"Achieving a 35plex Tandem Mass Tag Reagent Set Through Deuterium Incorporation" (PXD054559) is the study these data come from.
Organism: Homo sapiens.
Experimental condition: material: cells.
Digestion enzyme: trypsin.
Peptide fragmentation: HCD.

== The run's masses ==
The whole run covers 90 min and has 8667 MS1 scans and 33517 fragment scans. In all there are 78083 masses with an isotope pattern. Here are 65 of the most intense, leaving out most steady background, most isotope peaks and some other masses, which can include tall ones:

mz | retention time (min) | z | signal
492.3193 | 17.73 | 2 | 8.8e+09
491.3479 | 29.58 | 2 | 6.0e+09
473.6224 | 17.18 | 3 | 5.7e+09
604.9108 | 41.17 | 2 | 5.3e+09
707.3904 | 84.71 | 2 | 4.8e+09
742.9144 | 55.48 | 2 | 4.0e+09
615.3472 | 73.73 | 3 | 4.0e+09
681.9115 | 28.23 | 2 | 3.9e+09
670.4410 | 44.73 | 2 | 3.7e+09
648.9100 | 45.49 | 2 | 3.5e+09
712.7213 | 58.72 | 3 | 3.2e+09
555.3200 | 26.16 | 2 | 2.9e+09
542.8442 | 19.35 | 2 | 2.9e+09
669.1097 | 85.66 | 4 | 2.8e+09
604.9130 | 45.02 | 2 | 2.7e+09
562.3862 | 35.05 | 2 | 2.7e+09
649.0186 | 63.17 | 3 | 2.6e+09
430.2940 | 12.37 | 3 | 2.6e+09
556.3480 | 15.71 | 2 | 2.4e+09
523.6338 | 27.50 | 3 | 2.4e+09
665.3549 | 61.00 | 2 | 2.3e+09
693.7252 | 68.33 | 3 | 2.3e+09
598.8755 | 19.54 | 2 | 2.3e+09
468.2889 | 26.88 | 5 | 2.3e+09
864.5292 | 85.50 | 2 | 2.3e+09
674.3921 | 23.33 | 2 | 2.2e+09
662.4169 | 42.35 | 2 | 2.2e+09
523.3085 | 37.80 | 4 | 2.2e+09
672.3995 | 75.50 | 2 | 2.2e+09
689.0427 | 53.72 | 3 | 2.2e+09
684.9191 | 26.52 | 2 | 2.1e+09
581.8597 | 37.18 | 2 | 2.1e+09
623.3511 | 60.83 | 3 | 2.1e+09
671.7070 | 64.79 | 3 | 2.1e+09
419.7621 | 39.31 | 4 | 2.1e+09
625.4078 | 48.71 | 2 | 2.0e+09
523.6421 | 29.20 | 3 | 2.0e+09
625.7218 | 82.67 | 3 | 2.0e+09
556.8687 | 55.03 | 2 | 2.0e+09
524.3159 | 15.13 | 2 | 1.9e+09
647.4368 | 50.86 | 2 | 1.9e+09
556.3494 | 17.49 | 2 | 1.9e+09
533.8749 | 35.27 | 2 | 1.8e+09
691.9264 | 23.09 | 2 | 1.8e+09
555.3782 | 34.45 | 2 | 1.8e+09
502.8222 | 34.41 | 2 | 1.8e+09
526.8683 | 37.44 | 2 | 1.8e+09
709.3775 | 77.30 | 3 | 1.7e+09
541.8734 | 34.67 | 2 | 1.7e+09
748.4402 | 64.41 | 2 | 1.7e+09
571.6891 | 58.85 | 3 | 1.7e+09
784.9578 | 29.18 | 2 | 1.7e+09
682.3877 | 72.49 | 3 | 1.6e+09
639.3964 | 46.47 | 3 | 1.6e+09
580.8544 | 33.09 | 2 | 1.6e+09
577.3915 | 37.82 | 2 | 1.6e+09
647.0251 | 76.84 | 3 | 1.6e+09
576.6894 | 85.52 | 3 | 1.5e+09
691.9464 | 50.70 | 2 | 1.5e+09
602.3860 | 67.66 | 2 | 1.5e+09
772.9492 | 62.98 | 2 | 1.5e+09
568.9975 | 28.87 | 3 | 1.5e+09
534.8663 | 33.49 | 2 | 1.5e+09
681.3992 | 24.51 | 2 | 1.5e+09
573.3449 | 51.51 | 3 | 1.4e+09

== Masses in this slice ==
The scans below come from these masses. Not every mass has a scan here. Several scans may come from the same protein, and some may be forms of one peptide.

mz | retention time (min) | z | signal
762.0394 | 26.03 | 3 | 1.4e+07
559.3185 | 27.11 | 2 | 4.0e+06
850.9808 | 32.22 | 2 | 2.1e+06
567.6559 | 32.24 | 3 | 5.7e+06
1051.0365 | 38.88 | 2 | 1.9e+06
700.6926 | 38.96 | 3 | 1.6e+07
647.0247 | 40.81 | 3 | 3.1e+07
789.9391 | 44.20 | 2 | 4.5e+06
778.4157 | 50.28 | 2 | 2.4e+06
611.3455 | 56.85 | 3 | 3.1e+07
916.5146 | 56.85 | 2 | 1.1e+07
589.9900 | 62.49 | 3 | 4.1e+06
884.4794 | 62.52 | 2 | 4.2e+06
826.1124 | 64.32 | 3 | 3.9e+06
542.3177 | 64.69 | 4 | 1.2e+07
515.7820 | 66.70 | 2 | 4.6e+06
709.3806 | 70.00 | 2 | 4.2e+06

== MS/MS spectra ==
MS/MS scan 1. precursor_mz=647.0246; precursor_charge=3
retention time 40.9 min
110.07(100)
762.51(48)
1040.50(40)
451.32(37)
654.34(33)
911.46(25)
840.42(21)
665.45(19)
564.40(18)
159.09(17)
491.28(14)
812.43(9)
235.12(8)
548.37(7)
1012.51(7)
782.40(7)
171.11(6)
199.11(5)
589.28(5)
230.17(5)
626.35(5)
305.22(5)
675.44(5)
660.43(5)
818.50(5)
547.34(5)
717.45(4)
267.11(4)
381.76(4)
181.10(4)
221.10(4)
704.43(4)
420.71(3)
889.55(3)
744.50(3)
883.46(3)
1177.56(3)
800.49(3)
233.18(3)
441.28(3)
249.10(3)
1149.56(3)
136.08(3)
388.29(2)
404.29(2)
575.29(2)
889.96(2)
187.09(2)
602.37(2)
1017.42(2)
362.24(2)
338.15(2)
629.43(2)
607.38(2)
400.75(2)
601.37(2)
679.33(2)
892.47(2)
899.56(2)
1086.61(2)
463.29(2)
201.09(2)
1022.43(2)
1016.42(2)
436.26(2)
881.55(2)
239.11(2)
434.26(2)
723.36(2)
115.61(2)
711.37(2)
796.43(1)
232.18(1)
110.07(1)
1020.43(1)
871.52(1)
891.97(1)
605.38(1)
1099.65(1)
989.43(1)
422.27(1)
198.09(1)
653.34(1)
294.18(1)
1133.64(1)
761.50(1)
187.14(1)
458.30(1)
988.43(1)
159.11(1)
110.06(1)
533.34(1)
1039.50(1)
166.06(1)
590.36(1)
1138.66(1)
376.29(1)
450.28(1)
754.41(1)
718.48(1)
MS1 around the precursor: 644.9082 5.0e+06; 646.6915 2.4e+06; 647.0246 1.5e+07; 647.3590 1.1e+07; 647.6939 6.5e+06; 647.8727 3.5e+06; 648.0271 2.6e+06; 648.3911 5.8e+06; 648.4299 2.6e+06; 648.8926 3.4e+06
Peak labels: 451.32 y1 +K[TMTpro], 564.40 y2 +I, 665.45 y3 +T, 762.51 y4 +P, 381.76 y4^2, 899.56 y5 +H, 450.28 y5^2, 1099.65 y7 +AE, 362.24 b1 +[TMTpro]-G, 491.28 b2 +E, 654.34 b3 +Y, 840.42 b4 +W, 911.46 b5 +A, 1040.50 b6 +E, 1177.56 b7 +H, 589.28 b7^2, 744.50 y4-H2O, 881.55 y5-H2O, 441.28 y5-H2O^2, 679.33 b9-H2O^2, 463.29 a2, 626.35 a3, 812.43 a4, 883.46 a5, 1012.51 a6, 1149.56 a7, 171.11 int. PT-CO, 181.10 int. PT-H2O, 199.11 int. PT, 201.09 int. AE, 235.12 int. HP, 239.11 int. EH-CO, 249.10 int. EH-H2O, 267.11 int. EH, 338.15 int. AEH, 110.07 immonium H, 136.08 immonium Y, 159.09 immonium W, 305.22 cleaved tag
Putative peptide: [TMTpro]-GEYWAEHPTIK[TMTpro] - confident, 99%
Protein: Probable E3 ubiquitin-protein ligase HERC4 (HERC4, Q5GLZ8)

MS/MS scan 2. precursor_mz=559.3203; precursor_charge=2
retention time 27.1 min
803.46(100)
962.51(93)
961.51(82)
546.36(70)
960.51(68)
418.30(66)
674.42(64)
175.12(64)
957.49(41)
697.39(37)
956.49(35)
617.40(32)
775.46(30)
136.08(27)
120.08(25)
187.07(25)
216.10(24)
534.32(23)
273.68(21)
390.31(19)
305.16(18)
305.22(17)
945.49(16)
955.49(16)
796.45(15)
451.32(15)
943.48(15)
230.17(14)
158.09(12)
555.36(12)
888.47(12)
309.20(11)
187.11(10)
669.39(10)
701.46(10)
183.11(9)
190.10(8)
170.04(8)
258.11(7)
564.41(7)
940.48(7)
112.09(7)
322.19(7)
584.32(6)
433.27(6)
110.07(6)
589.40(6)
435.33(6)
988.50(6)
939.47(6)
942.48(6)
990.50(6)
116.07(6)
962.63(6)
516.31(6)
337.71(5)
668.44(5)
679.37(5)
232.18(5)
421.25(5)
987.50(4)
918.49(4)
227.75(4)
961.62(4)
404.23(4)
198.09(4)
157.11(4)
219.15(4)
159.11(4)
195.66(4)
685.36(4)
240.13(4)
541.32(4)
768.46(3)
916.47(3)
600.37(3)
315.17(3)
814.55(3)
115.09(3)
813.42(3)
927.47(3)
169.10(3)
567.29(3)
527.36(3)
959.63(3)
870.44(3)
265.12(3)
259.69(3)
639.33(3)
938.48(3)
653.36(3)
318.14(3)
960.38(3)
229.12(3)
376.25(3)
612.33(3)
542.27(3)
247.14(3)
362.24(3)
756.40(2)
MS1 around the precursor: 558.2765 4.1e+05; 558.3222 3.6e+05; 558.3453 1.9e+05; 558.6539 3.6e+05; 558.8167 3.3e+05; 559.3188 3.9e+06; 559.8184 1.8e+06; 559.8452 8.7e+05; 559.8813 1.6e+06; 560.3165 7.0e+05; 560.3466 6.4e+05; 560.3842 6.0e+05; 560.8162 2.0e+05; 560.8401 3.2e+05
Peak labels: 175.12 y1 +R, 322.19 y2 +F, 421.25 y3 +V, 584.32 y4 +Y, 685.36 y5 +T, 756.40 y6 +A, 362.24 b1 +[TMTpro]-G, 433.27 b2 +A, 534.32 b3 +T, 697.39 b4 +Y, 796.45 b5 +V, 157.11 y1-H2O, 158.09 y1-NH3, 305.16 y2-NH3, 404.23 y3-NH3, 567.29 y4-NH3, 516.31 b3-H2O, 679.37 b4-H2O, 669.39 a4, 768.46 a5, 112.09 immonium R-NH3, 120.08 immonium F, 136.08 immonium Y, 305.22 cleaved tag
Putative peptide: [TMTpro]-GATYVFR - confident, 99%
Protein: Receptor-type tyrosine-protein phosphatase S (PTPRS, Q13332) (or a close relative)

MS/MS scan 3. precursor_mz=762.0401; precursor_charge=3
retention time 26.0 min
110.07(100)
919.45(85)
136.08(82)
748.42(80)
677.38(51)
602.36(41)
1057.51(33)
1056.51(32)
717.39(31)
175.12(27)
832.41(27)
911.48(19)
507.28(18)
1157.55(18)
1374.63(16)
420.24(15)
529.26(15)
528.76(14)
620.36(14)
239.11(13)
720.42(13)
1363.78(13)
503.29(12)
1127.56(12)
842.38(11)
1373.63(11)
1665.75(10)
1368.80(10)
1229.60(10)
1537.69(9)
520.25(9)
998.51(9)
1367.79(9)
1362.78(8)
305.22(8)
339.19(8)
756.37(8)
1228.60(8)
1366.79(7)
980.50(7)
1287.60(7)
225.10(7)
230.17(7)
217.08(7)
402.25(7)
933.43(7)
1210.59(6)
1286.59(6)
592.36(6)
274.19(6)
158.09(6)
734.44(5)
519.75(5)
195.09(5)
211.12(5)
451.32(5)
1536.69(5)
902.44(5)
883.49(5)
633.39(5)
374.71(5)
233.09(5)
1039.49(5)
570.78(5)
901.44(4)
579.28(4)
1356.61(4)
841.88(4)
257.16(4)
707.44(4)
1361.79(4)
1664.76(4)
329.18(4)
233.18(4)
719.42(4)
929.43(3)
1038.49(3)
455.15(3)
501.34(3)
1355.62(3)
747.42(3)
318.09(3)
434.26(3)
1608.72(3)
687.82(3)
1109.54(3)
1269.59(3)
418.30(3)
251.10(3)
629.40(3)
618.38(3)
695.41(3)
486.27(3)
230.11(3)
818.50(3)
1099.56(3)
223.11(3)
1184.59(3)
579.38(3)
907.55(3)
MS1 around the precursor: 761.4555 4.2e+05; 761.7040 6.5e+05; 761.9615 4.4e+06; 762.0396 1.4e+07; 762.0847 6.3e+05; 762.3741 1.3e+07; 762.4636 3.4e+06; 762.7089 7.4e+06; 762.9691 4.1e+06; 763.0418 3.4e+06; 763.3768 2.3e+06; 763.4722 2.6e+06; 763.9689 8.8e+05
Peak labels: 175.12 y1 +R, 274.19 y2 +V, 402.25 y3 +Q, 503.29 y4 +T, 602.36 y5 +V, 717.39 y6 +D, 832.41 y7 +D, 919.45 y8 +S, 1056.51 y9 +H, 528.76 y9^2, 1157.55 y10 +T, 579.28 y10^2, 1286.59 y11 +E, 1373.63 y12 +S, 1536.69 y13 +Y, 1664.76 y15 +GA, 420.24 b1 +[TMTpro]-D, 507.28 b2 +S, 620.36 b3 +L, 677.38 b4 +G, 748.42 b5 +A, 911.48 b6 +Y, 998.51 b7 +S, 1127.56 b8 +E, 1228.60 b9 +T, 841.88 b13^2, 158.09 y1-NH3, 257.16 y2-NH3, 486.27 y4-NH3, 901.44 y8-H2O, 1038.49 y9-H2O, 1039.49 y9-NH3, 519.75 y9-H2O^2, 1355.62 y12-H2O, 1356.61 y12-NH3, 980.50 b7-H2O, 1109.54 b8-H2O, 1210.59 b9-H2O, 592.36 a3, 720.42 a5, 883.49 a6, 1099.56 a8, 756.37 precursor-NH3^3, 211.12 int. TH-CO, 217.08 int. SE, 223.11 int. YS-CO, 225.10 int. HS, 230.11 int. TQ, 233.09 int. YS-H2O, 239.11 int. TH, 251.10 int. YS, 318.09 int. SDD, 329.18 int. VTQ, 455.15 int. HSDD, 110.07 immonium H, 136.08 immonium Y, 305.22 cleaved tag, 529.26 y9^2 M+1, 1057.51 y9 M+1, 1229.60 b9 M+1, 1287.60 y11 M+1, 1374.63 y12 M+1, 1537.69 y13 M+1
Putative peptide: [TMTpro]-DSLGAYSETHSDDVTQVR - confident, 99%
Protein: WD repeat-containing protein 89 (WDR89, Q96FK6)

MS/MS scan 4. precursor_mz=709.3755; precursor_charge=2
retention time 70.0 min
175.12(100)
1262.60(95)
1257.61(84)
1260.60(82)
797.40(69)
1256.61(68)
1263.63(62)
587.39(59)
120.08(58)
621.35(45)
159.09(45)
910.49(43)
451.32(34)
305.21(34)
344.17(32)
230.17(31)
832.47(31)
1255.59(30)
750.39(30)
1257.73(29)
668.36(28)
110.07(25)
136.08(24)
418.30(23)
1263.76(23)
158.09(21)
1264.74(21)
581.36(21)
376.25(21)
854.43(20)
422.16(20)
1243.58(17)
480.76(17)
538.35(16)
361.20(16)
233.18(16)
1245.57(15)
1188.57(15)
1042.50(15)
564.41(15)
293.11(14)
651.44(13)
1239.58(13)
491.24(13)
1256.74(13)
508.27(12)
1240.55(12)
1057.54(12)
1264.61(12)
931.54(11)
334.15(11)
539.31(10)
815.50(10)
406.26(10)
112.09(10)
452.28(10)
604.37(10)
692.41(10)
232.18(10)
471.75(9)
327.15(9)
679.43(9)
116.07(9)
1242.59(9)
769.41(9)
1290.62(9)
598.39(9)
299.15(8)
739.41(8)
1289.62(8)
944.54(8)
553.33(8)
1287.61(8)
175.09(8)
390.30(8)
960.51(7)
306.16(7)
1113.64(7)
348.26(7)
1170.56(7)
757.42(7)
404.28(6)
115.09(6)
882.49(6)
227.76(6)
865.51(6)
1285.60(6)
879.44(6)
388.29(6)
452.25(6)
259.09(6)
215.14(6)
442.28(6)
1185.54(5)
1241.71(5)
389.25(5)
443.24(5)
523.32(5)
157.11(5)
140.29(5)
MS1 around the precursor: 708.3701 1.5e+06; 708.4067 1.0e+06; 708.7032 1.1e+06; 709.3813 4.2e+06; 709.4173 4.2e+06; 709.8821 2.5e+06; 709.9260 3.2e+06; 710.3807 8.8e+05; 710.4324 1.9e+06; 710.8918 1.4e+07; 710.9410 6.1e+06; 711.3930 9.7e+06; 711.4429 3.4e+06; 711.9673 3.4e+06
Peak labels: 175.12 y1 +R, 361.20 y2 +W, 508.27 y3 +F, 621.35 y4 +L, 750.39 y5 +E, 879.44 y6 +E, 1042.50 y7 +Y, 376.25 b1 +[TMTpro]-A, 539.31 b2 +Y, 668.36 b3 +E, 797.40 b4 +E, 910.49 b5 +L, 1057.54 b6 +F, 157.11 y1-H2O, 158.09 y1-NH3, 344.17 y2-NH3, 491.24 y3-NH3, 348.26 a1, 769.41 a4, 882.49 a5, 422.16 int. YEE, 112.09 immonium R-NH3, 120.08 immonium F, 136.08 immonium Y, 159.09 immonium W, 305.21 cleaved tag
Putative peptide: [TMTpro]-AYEELFWR - confident, 99%
Protein: Inactive ubiquitin thioesterase OTULINL (OTULINL, Q9NUU6)
Likely co-fragmented peptide: [TMTpro]-GLELDVVTIR (2+, m/z 709.93): 389.25 y3, 587.39 y5, 815.50 y7, 832.47 b5, 931.54 b6, 944.54 y8

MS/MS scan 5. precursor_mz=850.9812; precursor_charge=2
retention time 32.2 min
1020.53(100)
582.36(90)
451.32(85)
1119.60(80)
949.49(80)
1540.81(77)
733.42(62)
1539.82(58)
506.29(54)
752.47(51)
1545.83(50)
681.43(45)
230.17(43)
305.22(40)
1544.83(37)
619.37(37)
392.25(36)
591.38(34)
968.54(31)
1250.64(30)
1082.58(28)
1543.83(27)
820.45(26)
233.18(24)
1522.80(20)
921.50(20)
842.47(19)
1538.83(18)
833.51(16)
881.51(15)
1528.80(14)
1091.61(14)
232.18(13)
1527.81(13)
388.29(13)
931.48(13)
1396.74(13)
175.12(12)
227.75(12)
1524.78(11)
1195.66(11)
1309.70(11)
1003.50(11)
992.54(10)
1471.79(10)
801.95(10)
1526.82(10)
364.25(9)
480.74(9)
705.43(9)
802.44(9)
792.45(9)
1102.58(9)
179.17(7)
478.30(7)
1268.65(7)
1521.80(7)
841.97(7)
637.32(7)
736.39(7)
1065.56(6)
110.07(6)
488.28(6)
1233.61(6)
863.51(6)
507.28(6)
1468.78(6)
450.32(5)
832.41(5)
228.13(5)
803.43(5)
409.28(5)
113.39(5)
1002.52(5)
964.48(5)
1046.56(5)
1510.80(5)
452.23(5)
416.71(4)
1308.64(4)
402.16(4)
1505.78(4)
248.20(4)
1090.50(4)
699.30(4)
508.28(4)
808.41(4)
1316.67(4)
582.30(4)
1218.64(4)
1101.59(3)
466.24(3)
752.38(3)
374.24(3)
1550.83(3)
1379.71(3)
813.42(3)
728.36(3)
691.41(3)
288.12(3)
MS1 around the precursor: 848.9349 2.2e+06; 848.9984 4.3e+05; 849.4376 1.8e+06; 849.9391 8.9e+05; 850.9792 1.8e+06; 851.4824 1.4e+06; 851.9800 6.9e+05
Peak labels: 451.32 y1 +K[TMTpro], 582.36 y2 +M, 681.43 y3 +V, 752.47 y4 +A, 881.51 y5 +E, 968.54 y6 +S, 1082.58 y7 +N, 1195.66 y8 +L, 1309.70 y9 +N, 392.25 b1 +[TMTpro]-S, 506.29 b2 +N, 619.37 b3 +L, 733.42 b4 +N, 820.45 b5 +S, 949.49 b6 +E, 1020.53 b7 +A, 1119.60 b8 +V, 1250.64 b9 +M, 863.51 y5-H2O, 1065.56 y7-NH3, 488.28 b2-H2O, 802.44 b5-H2O, 931.48 b6-H2O, 1002.52 b7-H2O, 1003.50 b7-NH3, 1101.59 b8-H2O, 1102.58 b8-NH3, 1233.61 b9-NH3, 364.25 a1, 478.30 a2, 591.38 a3, 705.43 a4, 792.45 a5, 921.50 a6, 992.54 a7, 1091.61 a8, 841.97 precursor-H2O^2, 842.47 precursor-NH3^2, 228.13 int. NL, 288.12 int. SEA, 402.16 int. NSEA, 305.22 cleaved tag
Putative peptide: [TMTpro]-SNLNSEAVMK[TMTpro] - confident, 99%
Protein: Deoxynucleotidyltransferase terminal-interacting protein 2 (DNTTIP2, Q5QJE6)

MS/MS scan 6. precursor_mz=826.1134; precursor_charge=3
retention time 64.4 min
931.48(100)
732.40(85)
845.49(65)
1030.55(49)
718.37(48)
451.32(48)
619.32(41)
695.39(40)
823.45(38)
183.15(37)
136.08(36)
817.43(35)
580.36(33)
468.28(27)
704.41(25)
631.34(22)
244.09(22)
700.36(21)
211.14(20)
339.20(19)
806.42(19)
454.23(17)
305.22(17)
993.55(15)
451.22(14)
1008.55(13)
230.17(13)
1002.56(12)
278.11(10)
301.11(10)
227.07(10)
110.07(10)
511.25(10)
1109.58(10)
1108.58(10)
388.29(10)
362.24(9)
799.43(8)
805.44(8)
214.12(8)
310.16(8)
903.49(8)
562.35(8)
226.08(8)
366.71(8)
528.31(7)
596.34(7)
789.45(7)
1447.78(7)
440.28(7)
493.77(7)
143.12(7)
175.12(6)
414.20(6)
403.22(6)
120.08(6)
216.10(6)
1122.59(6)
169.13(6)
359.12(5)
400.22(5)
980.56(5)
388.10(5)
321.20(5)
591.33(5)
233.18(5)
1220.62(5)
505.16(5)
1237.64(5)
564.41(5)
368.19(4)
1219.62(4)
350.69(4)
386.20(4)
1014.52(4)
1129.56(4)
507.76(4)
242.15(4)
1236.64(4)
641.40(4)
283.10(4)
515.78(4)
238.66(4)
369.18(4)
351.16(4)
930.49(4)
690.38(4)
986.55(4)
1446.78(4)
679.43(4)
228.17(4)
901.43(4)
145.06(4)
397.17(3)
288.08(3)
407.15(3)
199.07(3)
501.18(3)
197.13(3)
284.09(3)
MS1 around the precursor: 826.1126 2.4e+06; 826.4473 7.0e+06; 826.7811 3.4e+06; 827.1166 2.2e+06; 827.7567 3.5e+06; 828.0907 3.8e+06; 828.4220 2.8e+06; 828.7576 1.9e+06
Peak labels: 451.32 y1 +K[TMTpro], 580.36 y2 +E, 695.39 y3 +D, 823.45 y4 +Q, 993.55 y6 +GI, 1108.58 y7 +D, 1236.64 y8 +Q, 1446.78 y10 +PI, 468.28 b1 +[TMTpro]-Y, 631.34 b2 +Y, 718.37 b3 +S, 931.48 b5 +VN, 1030.55 b6 +V, 562.35 y2-H2O, 805.44 y4-H2O, 806.42 y4-NH3, 403.22 y4-H2O^2, 1219.62 y8-NH3, 700.36 b3-H2O, 799.43 b4-H2O, 440.28 a1, 690.38 a3, 903.49 a5, 1002.56 a6, 169.13 int. VP-CO, 183.15 int. PI-CO, 197.13 int. VP, 211.14 int. PI, 214.12 int. VN, 216.10 int. QD-CO, 242.15 int. IQ, 244.09 int. QD, 301.11 int. QDG, 339.20 int. PIQ, 400.22 int. SVNV, 414.20 int. IQDG, 454.23 int. PIQD, 511.25 int. PIQDG, 136.08 immonium Y, 305.22 cleaved tag, 1109.58 y7 M+1, 1220.62 y8-NH3 M+1, 1237.64 y8 M+1
Putative peptide: [TMTpro]-YYSVNVPIQDGIQDEK[TMTpro] - confident, 99%
Protein: Histone deacetylase 8 (HDAC8, Q9BY41)

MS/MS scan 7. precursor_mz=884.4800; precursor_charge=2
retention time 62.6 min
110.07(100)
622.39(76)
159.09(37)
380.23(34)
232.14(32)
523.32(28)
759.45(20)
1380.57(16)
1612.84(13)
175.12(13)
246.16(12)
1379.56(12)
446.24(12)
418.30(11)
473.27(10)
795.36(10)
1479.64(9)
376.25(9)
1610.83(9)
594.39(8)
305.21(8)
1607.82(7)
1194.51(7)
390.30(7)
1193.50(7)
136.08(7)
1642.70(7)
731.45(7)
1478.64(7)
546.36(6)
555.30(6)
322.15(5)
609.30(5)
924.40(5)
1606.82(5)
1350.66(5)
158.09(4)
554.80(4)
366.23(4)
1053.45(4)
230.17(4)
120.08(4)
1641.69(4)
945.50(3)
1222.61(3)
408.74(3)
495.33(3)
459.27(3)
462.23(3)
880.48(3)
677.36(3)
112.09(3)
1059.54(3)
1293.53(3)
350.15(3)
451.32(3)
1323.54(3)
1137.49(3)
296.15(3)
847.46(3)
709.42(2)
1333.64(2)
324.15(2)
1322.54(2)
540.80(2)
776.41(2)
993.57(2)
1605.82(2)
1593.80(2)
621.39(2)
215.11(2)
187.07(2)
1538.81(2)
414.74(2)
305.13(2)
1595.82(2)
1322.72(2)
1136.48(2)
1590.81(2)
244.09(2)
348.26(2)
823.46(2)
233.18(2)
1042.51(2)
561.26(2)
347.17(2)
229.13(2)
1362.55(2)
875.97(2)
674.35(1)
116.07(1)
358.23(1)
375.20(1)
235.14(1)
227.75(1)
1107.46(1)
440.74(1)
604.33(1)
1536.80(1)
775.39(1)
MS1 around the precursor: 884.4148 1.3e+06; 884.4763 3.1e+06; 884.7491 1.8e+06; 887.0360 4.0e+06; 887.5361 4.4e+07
Peak labels: 175.12 y1 +R, 232.14 y2 +G, 347.17 y3 +D, 446.24 y4 +V, 561.26 y5 +D, 674.35 y6 +L, 775.39 y7 +T, 945.50 y9 +GL, 1059.54 y10 +N, 1222.61 y11 +Y, 1350.66 y12 +Q, 418.30 b1 +[TMTpro]-I, 546.36 b2 +Q, 709.42 b3 +Y, 823.46 b4 +N, 880.48 b5 +G, 993.57 b6 +L, 1322.72 b9 +TLD, 158.09 y1-NH3, 215.11 y2-NH3, 1042.51 y10-NH3, 1333.64 y12-NH3, 390.30 a1, 875.97 precursor-NH3^2, 112.09 immonium R-NH3, 136.08 immonium Y, 305.21 cleaved tag
Putative peptide: [TMTpro]-IQYNGLTLDVDGR - confident, 99%
Protein: Receptor-type tyrosine-protein phosphatase S (PTPRS, Q13332)

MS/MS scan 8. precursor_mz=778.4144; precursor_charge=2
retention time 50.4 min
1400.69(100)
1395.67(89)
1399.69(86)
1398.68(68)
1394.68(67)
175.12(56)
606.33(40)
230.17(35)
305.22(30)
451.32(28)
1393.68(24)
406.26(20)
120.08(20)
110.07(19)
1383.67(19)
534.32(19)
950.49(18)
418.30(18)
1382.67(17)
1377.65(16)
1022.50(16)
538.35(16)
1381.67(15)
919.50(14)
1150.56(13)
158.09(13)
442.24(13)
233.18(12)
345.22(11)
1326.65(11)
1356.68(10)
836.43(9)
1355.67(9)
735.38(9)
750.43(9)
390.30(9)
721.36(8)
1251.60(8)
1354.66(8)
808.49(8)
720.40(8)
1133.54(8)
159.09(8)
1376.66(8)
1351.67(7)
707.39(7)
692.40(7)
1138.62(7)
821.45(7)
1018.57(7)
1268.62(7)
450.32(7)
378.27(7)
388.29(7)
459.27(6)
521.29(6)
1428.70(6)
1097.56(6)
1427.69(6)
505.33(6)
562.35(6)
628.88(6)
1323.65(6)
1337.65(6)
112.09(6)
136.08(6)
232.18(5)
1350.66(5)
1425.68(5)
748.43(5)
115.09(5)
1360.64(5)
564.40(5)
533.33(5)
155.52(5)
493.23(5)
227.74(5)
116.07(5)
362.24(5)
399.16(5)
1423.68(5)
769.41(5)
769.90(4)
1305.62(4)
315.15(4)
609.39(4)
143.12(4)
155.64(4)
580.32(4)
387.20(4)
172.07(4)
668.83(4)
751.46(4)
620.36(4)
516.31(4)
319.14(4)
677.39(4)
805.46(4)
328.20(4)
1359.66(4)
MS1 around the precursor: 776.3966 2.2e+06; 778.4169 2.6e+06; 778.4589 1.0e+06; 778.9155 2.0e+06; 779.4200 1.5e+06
Peak labels: 175.12 y1 +R, 345.22 y3 +GI, 459.27 y4 +N, 606.33 y5 +F, 735.38 y6 +E, 836.43 y7 +T, 1022.50 y8 +W, 1150.56 y9 +Q, 406.26 b1 +[TMTpro]-T, 534.32 b2 +Q, 720.40 b3 +W, 821.45 b4 +T, 950.49 b5 +E, 1097.56 b6 +F, 1268.62 b8 +NG, 158.09 y1-NH3, 328.20 y3-NH3, 442.24 y4-NH3, 1133.54 y9-NH3, 516.31 b2-H2O, 1251.60 b8-NH3, 378.27 a1, 692.40 a3, 769.41 precursor-H2O^2, 769.90 precursor-NH3^2, 319.14 int. FNG, 112.09 immonium R-NH3, 120.08 immonium F, 159.09 immonium W, 305.22 cleaved tag
Putative peptide: [TMTpro]-TQWTEFNGIR - confident, 99%
Protein: Inactive ubiquitin thioesterase OTULINL (OTULINL, Q9NUU6)

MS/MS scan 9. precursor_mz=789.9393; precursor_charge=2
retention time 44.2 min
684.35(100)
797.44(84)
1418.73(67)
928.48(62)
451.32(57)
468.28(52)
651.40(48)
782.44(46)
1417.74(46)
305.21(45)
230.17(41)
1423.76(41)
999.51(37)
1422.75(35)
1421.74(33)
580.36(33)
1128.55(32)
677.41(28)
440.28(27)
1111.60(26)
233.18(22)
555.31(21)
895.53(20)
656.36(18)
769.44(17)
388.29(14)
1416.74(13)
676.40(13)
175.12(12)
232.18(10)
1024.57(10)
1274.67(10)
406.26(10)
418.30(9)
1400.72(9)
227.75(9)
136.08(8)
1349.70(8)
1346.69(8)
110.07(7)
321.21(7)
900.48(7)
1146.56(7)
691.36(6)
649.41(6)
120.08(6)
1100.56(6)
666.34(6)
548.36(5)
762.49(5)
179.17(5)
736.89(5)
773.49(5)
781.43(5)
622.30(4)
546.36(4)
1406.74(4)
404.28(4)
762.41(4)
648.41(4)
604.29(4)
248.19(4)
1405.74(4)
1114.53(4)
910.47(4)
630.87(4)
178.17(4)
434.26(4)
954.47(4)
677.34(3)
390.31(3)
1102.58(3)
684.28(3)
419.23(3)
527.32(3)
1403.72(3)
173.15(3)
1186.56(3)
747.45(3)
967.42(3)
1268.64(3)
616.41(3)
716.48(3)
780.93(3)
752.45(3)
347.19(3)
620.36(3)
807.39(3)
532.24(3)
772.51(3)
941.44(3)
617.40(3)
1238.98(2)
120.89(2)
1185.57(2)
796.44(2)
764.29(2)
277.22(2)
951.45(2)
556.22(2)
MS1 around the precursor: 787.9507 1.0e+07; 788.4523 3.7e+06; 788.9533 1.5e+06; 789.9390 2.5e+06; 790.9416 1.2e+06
Peak labels: 451.32 y1 +K[TMTpro], 580.36 y2 +E, 651.40 y3 +A, 782.44 y4 +M, 895.53 y5 +I, 1024.57 y6 +E, 1111.60 y7 +S, 468.28 b1 +[TMTpro]-Y, 555.31 b2 +S, 684.35 b3 +E, 797.44 b4 +I, 928.48 b5 +M, 999.51 b6 +A, 1128.55 b7 +E, 666.34 b3-H2O, 910.47 b5-H2O, 440.28 a1, 527.32 a2, 656.36 a3, 769.44 a4, 900.48 a5, 1100.56 a7, 780.93 precursor-H2O^2, 781.43 precursor-NH3^2, 136.08 immonium Y, 305.21 cleaved tag
Putative peptide: [TMTpro]-YSEIMAEK[TMTpro] - confident, 99%
Protein: Deoxynucleotidyltransferase terminal-interacting protein 2 (DNTTIP2, Q5QJE6)

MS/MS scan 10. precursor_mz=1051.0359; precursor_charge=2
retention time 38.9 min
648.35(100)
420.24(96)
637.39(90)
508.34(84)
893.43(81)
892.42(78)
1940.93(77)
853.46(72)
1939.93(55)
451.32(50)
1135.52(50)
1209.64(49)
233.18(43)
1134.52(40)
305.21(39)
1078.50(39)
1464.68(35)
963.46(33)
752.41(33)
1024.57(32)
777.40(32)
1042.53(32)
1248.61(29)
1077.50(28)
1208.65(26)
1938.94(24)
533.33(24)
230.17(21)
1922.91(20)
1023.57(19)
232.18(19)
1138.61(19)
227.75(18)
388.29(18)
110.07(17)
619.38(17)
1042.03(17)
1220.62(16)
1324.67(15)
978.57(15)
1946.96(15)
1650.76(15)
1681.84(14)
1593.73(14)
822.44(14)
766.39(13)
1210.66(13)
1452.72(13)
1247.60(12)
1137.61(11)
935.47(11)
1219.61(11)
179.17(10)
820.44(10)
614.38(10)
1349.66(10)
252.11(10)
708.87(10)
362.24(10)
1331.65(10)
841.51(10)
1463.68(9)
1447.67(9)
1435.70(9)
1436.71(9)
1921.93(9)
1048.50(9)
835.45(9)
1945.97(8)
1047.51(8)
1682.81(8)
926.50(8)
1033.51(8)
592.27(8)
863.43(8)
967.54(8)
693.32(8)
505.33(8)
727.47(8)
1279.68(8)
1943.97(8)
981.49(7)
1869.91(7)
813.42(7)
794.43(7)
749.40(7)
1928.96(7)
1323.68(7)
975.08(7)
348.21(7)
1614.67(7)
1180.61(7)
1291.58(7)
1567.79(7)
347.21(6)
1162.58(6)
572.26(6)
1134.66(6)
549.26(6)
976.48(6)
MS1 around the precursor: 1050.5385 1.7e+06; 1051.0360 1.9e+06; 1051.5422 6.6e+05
Peak labels: 451.32 y1 +K[TMTpro], 508.34 y2 +G, 637.39 y3 +E, 752.41 y4 +D, 853.46 y5 +T, 1023.57 y7 +GI, 1137.61 y8 +N, 1208.65 y9 +A, 1323.68 y10 +D, 1452.72 y11 +E, 420.24 b1 +[TMTpro]-D, 533.33 b2 +L, 648.35 b3 +D, 777.40 b4 +E, 892.42 b5 +D, 963.46 b6 +A, 1077.50 b7 +N, 1134.52 b8 +G, 1247.60 b9 +I, 1463.68 b11 +TD, 619.38 y3-H2O, 835.45 y5-H2O, 1435.70 y11-NH3, 1331.65 b10-NH3, 505.33 a2, 749.40 a4, 935.47 a6, 1219.61 a9, 305.21 cleaved tag, 893.43 b5 M+1, 1024.57 y7 M+1, 1078.50 b7 M+1, 1135.52 b8 M+1, 1138.61 y8 M+1, 1209.64 y9 M+1, 1220.62 a9 M+1, 1248.61 b9 M+1, 1436.71 y11-NH3 M+1, 1464.68 b11 M+1
Putative peptide: [TMTpro]-DLDEDANGITDEGK[TMTpro] via the M+1 peak - confident, 99%
Protein: Deoxynucleotidyltransferase terminal-interacting protein 2 (DNTTIP2, Q5QJE6)

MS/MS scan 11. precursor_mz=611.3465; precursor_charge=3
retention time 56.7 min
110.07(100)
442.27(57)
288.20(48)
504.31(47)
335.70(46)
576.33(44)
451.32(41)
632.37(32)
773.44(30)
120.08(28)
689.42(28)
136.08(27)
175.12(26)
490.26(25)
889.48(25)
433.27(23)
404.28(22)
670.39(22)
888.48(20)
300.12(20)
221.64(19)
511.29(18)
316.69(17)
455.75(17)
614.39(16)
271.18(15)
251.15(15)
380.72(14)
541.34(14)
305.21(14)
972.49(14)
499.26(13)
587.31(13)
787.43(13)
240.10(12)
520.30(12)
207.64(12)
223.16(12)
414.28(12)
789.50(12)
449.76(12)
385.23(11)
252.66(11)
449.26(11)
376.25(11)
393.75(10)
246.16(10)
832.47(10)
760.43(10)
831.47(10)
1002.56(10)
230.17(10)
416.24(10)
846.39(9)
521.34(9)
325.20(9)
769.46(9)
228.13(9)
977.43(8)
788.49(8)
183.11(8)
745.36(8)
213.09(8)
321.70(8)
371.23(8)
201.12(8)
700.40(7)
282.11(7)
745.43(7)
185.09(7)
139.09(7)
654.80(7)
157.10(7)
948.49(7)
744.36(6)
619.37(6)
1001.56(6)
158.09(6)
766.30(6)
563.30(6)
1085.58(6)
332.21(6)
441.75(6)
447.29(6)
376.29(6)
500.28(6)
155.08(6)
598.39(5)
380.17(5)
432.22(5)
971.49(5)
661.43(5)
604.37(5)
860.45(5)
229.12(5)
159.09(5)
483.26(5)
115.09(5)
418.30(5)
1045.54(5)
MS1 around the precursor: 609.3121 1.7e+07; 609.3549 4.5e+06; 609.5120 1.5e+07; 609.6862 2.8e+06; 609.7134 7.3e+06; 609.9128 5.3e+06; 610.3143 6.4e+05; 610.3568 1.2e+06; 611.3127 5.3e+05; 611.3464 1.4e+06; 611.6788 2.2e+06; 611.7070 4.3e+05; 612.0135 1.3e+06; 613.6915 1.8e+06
Peak labels: 175.12 y1 +R, 288.20 y2 +L, 500.28 y4 +PD, 587.31 y5 +S, 700.40 y6 +L, 787.43 y7 +S, 888.48 y8 +T, 1001.56 y9 +L, 376.25 b1 +[TMTpro]-A, 433.27 b2 +G, 504.31 b3 +A, 632.37 b4 +Q, 760.43 b5 +Q, 831.47 b6 +A, 158.09 y1-NH3, 271.18 y2-NH3, 483.26 y4-NH3, 604.37 a4, 282.11 int. SPD-H2O, 300.12 int. SPD, 305.21 cleaved tag, 832.47 b6 M+1
Putative peptide: [TMTpro]-AGAQQALTSLSPDLR - confident, 99%
Protein: Xylulose kinase (XYLB, O75191)

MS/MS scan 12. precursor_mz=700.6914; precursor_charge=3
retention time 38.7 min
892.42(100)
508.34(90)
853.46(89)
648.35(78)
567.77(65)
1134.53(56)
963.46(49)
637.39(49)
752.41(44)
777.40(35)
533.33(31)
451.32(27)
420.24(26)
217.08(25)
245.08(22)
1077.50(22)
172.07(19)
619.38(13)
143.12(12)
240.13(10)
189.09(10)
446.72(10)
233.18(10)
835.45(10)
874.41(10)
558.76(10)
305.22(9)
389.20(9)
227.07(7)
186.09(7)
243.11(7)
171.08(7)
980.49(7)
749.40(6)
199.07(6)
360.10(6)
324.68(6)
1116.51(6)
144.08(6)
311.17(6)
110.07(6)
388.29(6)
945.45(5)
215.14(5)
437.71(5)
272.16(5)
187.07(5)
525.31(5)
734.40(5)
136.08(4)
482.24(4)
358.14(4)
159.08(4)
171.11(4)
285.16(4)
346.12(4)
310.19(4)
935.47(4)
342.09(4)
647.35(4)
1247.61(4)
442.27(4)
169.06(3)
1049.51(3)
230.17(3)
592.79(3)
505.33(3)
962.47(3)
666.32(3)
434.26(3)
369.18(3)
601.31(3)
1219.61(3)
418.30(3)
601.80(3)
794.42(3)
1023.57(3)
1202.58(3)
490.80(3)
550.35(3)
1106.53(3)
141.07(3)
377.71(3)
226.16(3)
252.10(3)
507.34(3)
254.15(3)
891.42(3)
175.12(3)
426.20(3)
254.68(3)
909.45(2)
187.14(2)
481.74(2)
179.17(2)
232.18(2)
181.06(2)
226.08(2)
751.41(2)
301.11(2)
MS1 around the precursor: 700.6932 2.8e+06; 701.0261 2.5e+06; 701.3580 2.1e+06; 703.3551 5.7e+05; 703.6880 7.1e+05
Peak labels: 451.32 y1 +K[TMTpro], 226.16 y1^2, 508.34 y2 +G, 254.68 y2^2, 637.39 y3 +E, 752.41 y4 +D, 853.46 y5 +T, 1023.57 y7 +GI, 420.24 b1 +[TMTpro]-D, 533.33 b2 +L, 648.35 b3 +D, 777.40 b4 +E, 892.42 b5 +D, 963.46 b6 +A, 1077.50 b7 +N, 1134.53 b8 +G, 1247.61 b9 +I, 619.38 y3-H2O, 310.19 y3-H2O^2, 734.40 y4-H2O, 835.45 y5-H2O, 874.41 b5-H2O, 945.45 b6-H2O, 1116.51 b8-H2O, 505.33 a2, 749.40 a4, 935.47 a6, 1049.51 a7, 1106.53 a8, 1219.61 a9, 143.12 int. GI-CO, 144.08 int. NG-CO, 159.08 int. DA-CO, 171.11 int. GI, 172.07 int. NG, 186.09 int. AN, 187.07 int. DA, 187.14 int. IT-CO, 189.09 int. TD-CO, 199.07 int. TD-H2O, 215.14 int. IT, 217.08 int. TD, 227.07 int. DE-H2O, 243.11 int. ANG, 245.08 int. DE, 254.15 int. GIT-H2O, 272.16 int. GIT, 285.16 int. NGI, 301.11 int. DAN, 342.09 int. DED-H2O, 346.12 int. TDE, 358.14 int. DANG, 360.10 int. DED, 305.22 cleaved tag
Putative peptide: [TMTpro]-DLDEDANGITDEGK[TMTpro] - confident, 99%
Protein: Deoxynucleotidyltransferase terminal-interacting protein 2 (DNTTIP2, Q5QJE6)

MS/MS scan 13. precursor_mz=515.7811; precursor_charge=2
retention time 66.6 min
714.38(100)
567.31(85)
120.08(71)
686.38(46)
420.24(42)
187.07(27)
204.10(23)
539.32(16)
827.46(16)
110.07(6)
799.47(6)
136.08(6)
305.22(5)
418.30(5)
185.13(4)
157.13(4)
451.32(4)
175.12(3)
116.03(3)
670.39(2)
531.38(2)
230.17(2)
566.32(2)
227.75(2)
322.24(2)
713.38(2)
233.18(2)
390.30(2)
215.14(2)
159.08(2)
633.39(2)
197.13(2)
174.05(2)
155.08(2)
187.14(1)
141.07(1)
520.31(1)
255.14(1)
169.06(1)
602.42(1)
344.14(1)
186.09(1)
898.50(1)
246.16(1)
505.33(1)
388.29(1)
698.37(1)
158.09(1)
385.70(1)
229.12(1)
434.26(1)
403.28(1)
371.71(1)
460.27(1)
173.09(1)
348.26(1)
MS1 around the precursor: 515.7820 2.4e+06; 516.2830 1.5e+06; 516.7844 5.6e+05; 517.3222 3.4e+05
Peak labels: none made
Putative peptide: no reliable match

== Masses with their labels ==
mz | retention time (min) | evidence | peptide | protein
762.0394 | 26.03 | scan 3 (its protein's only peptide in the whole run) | [TMTpro]-DSLGAYSETHSDDVTQVR | WDR89 (rests on one peptide)
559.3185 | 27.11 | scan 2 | [TMTpro]-GATYVFR | PTPRS (or a close relative)
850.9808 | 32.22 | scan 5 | [TMTpro]-SNLNSEAVMK[TMTpro] | DNTTIP2
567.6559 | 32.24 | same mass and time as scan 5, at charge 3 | [TMTpro]-SNLNSEAVMK[TMTpro] | DNTTIP2
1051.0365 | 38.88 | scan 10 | [TMTpro]-DLDEDANGITDEGK[TMTpro] via the M+1 peak | DNTTIP2
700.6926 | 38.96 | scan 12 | [TMTpro]-DLDEDANGITDEGK[TMTpro] | DNTTIP2
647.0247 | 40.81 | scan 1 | [TMTpro]-GEYWAEHPTIK[TMTpro] | HERC4
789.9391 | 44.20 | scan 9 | [TMTpro]-YSEIMAEK[TMTpro] | DNTTIP2
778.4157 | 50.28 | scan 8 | [TMTpro]-TQWTEFNGIR | OTULINL
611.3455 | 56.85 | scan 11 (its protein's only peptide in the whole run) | [TMTpro]-AGAQQALTSLSPDLR | XYLB (rests on one peptide)
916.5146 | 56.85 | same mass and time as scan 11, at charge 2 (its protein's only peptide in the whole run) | [TMTpro]-AGAQQALTSLSPDLR | XYLB (rests on one peptide)
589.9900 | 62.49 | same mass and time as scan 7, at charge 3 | [TMTpro]-IQYNGLTLDVDGR | PTPRS
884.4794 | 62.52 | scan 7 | [TMTpro]-IQYNGLTLDVDGR | PTPRS
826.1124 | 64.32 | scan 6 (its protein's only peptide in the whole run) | [TMTpro]-YYSVNVPIQDGIQDEK[TMTpro] | HDAC8 (rests on one peptide)
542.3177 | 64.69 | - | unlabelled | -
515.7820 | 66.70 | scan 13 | unlabelled | -
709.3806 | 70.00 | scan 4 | [TMTpro]-AYEELFWR | OTULINL

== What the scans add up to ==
- Scans 2 and 7: 2 peptides of Receptor-type tyrosine-protein phosphatase S (PTPRS, Q13332). These scans cover residues 898-904 and 1068-1080 of its 1948 residues. 1 of the peptides could also come from a close relative.
- Scans 4 and 8: 2 peptides of Inactive ubiquitin thioesterase OTULINL (OTULINL, Q9NUU6). These scans cover residues 117-124 and 208-217 of its 356 residues.
- Scans 5, 9, 10 and 12: 3 peptides of Deoxynucleotidyltransferase terminal-interacting protein 2 (DNTTIP2, Q5QJE6). These scans cover residues 298-311, 352-361 and 732-739 of its 756 residues.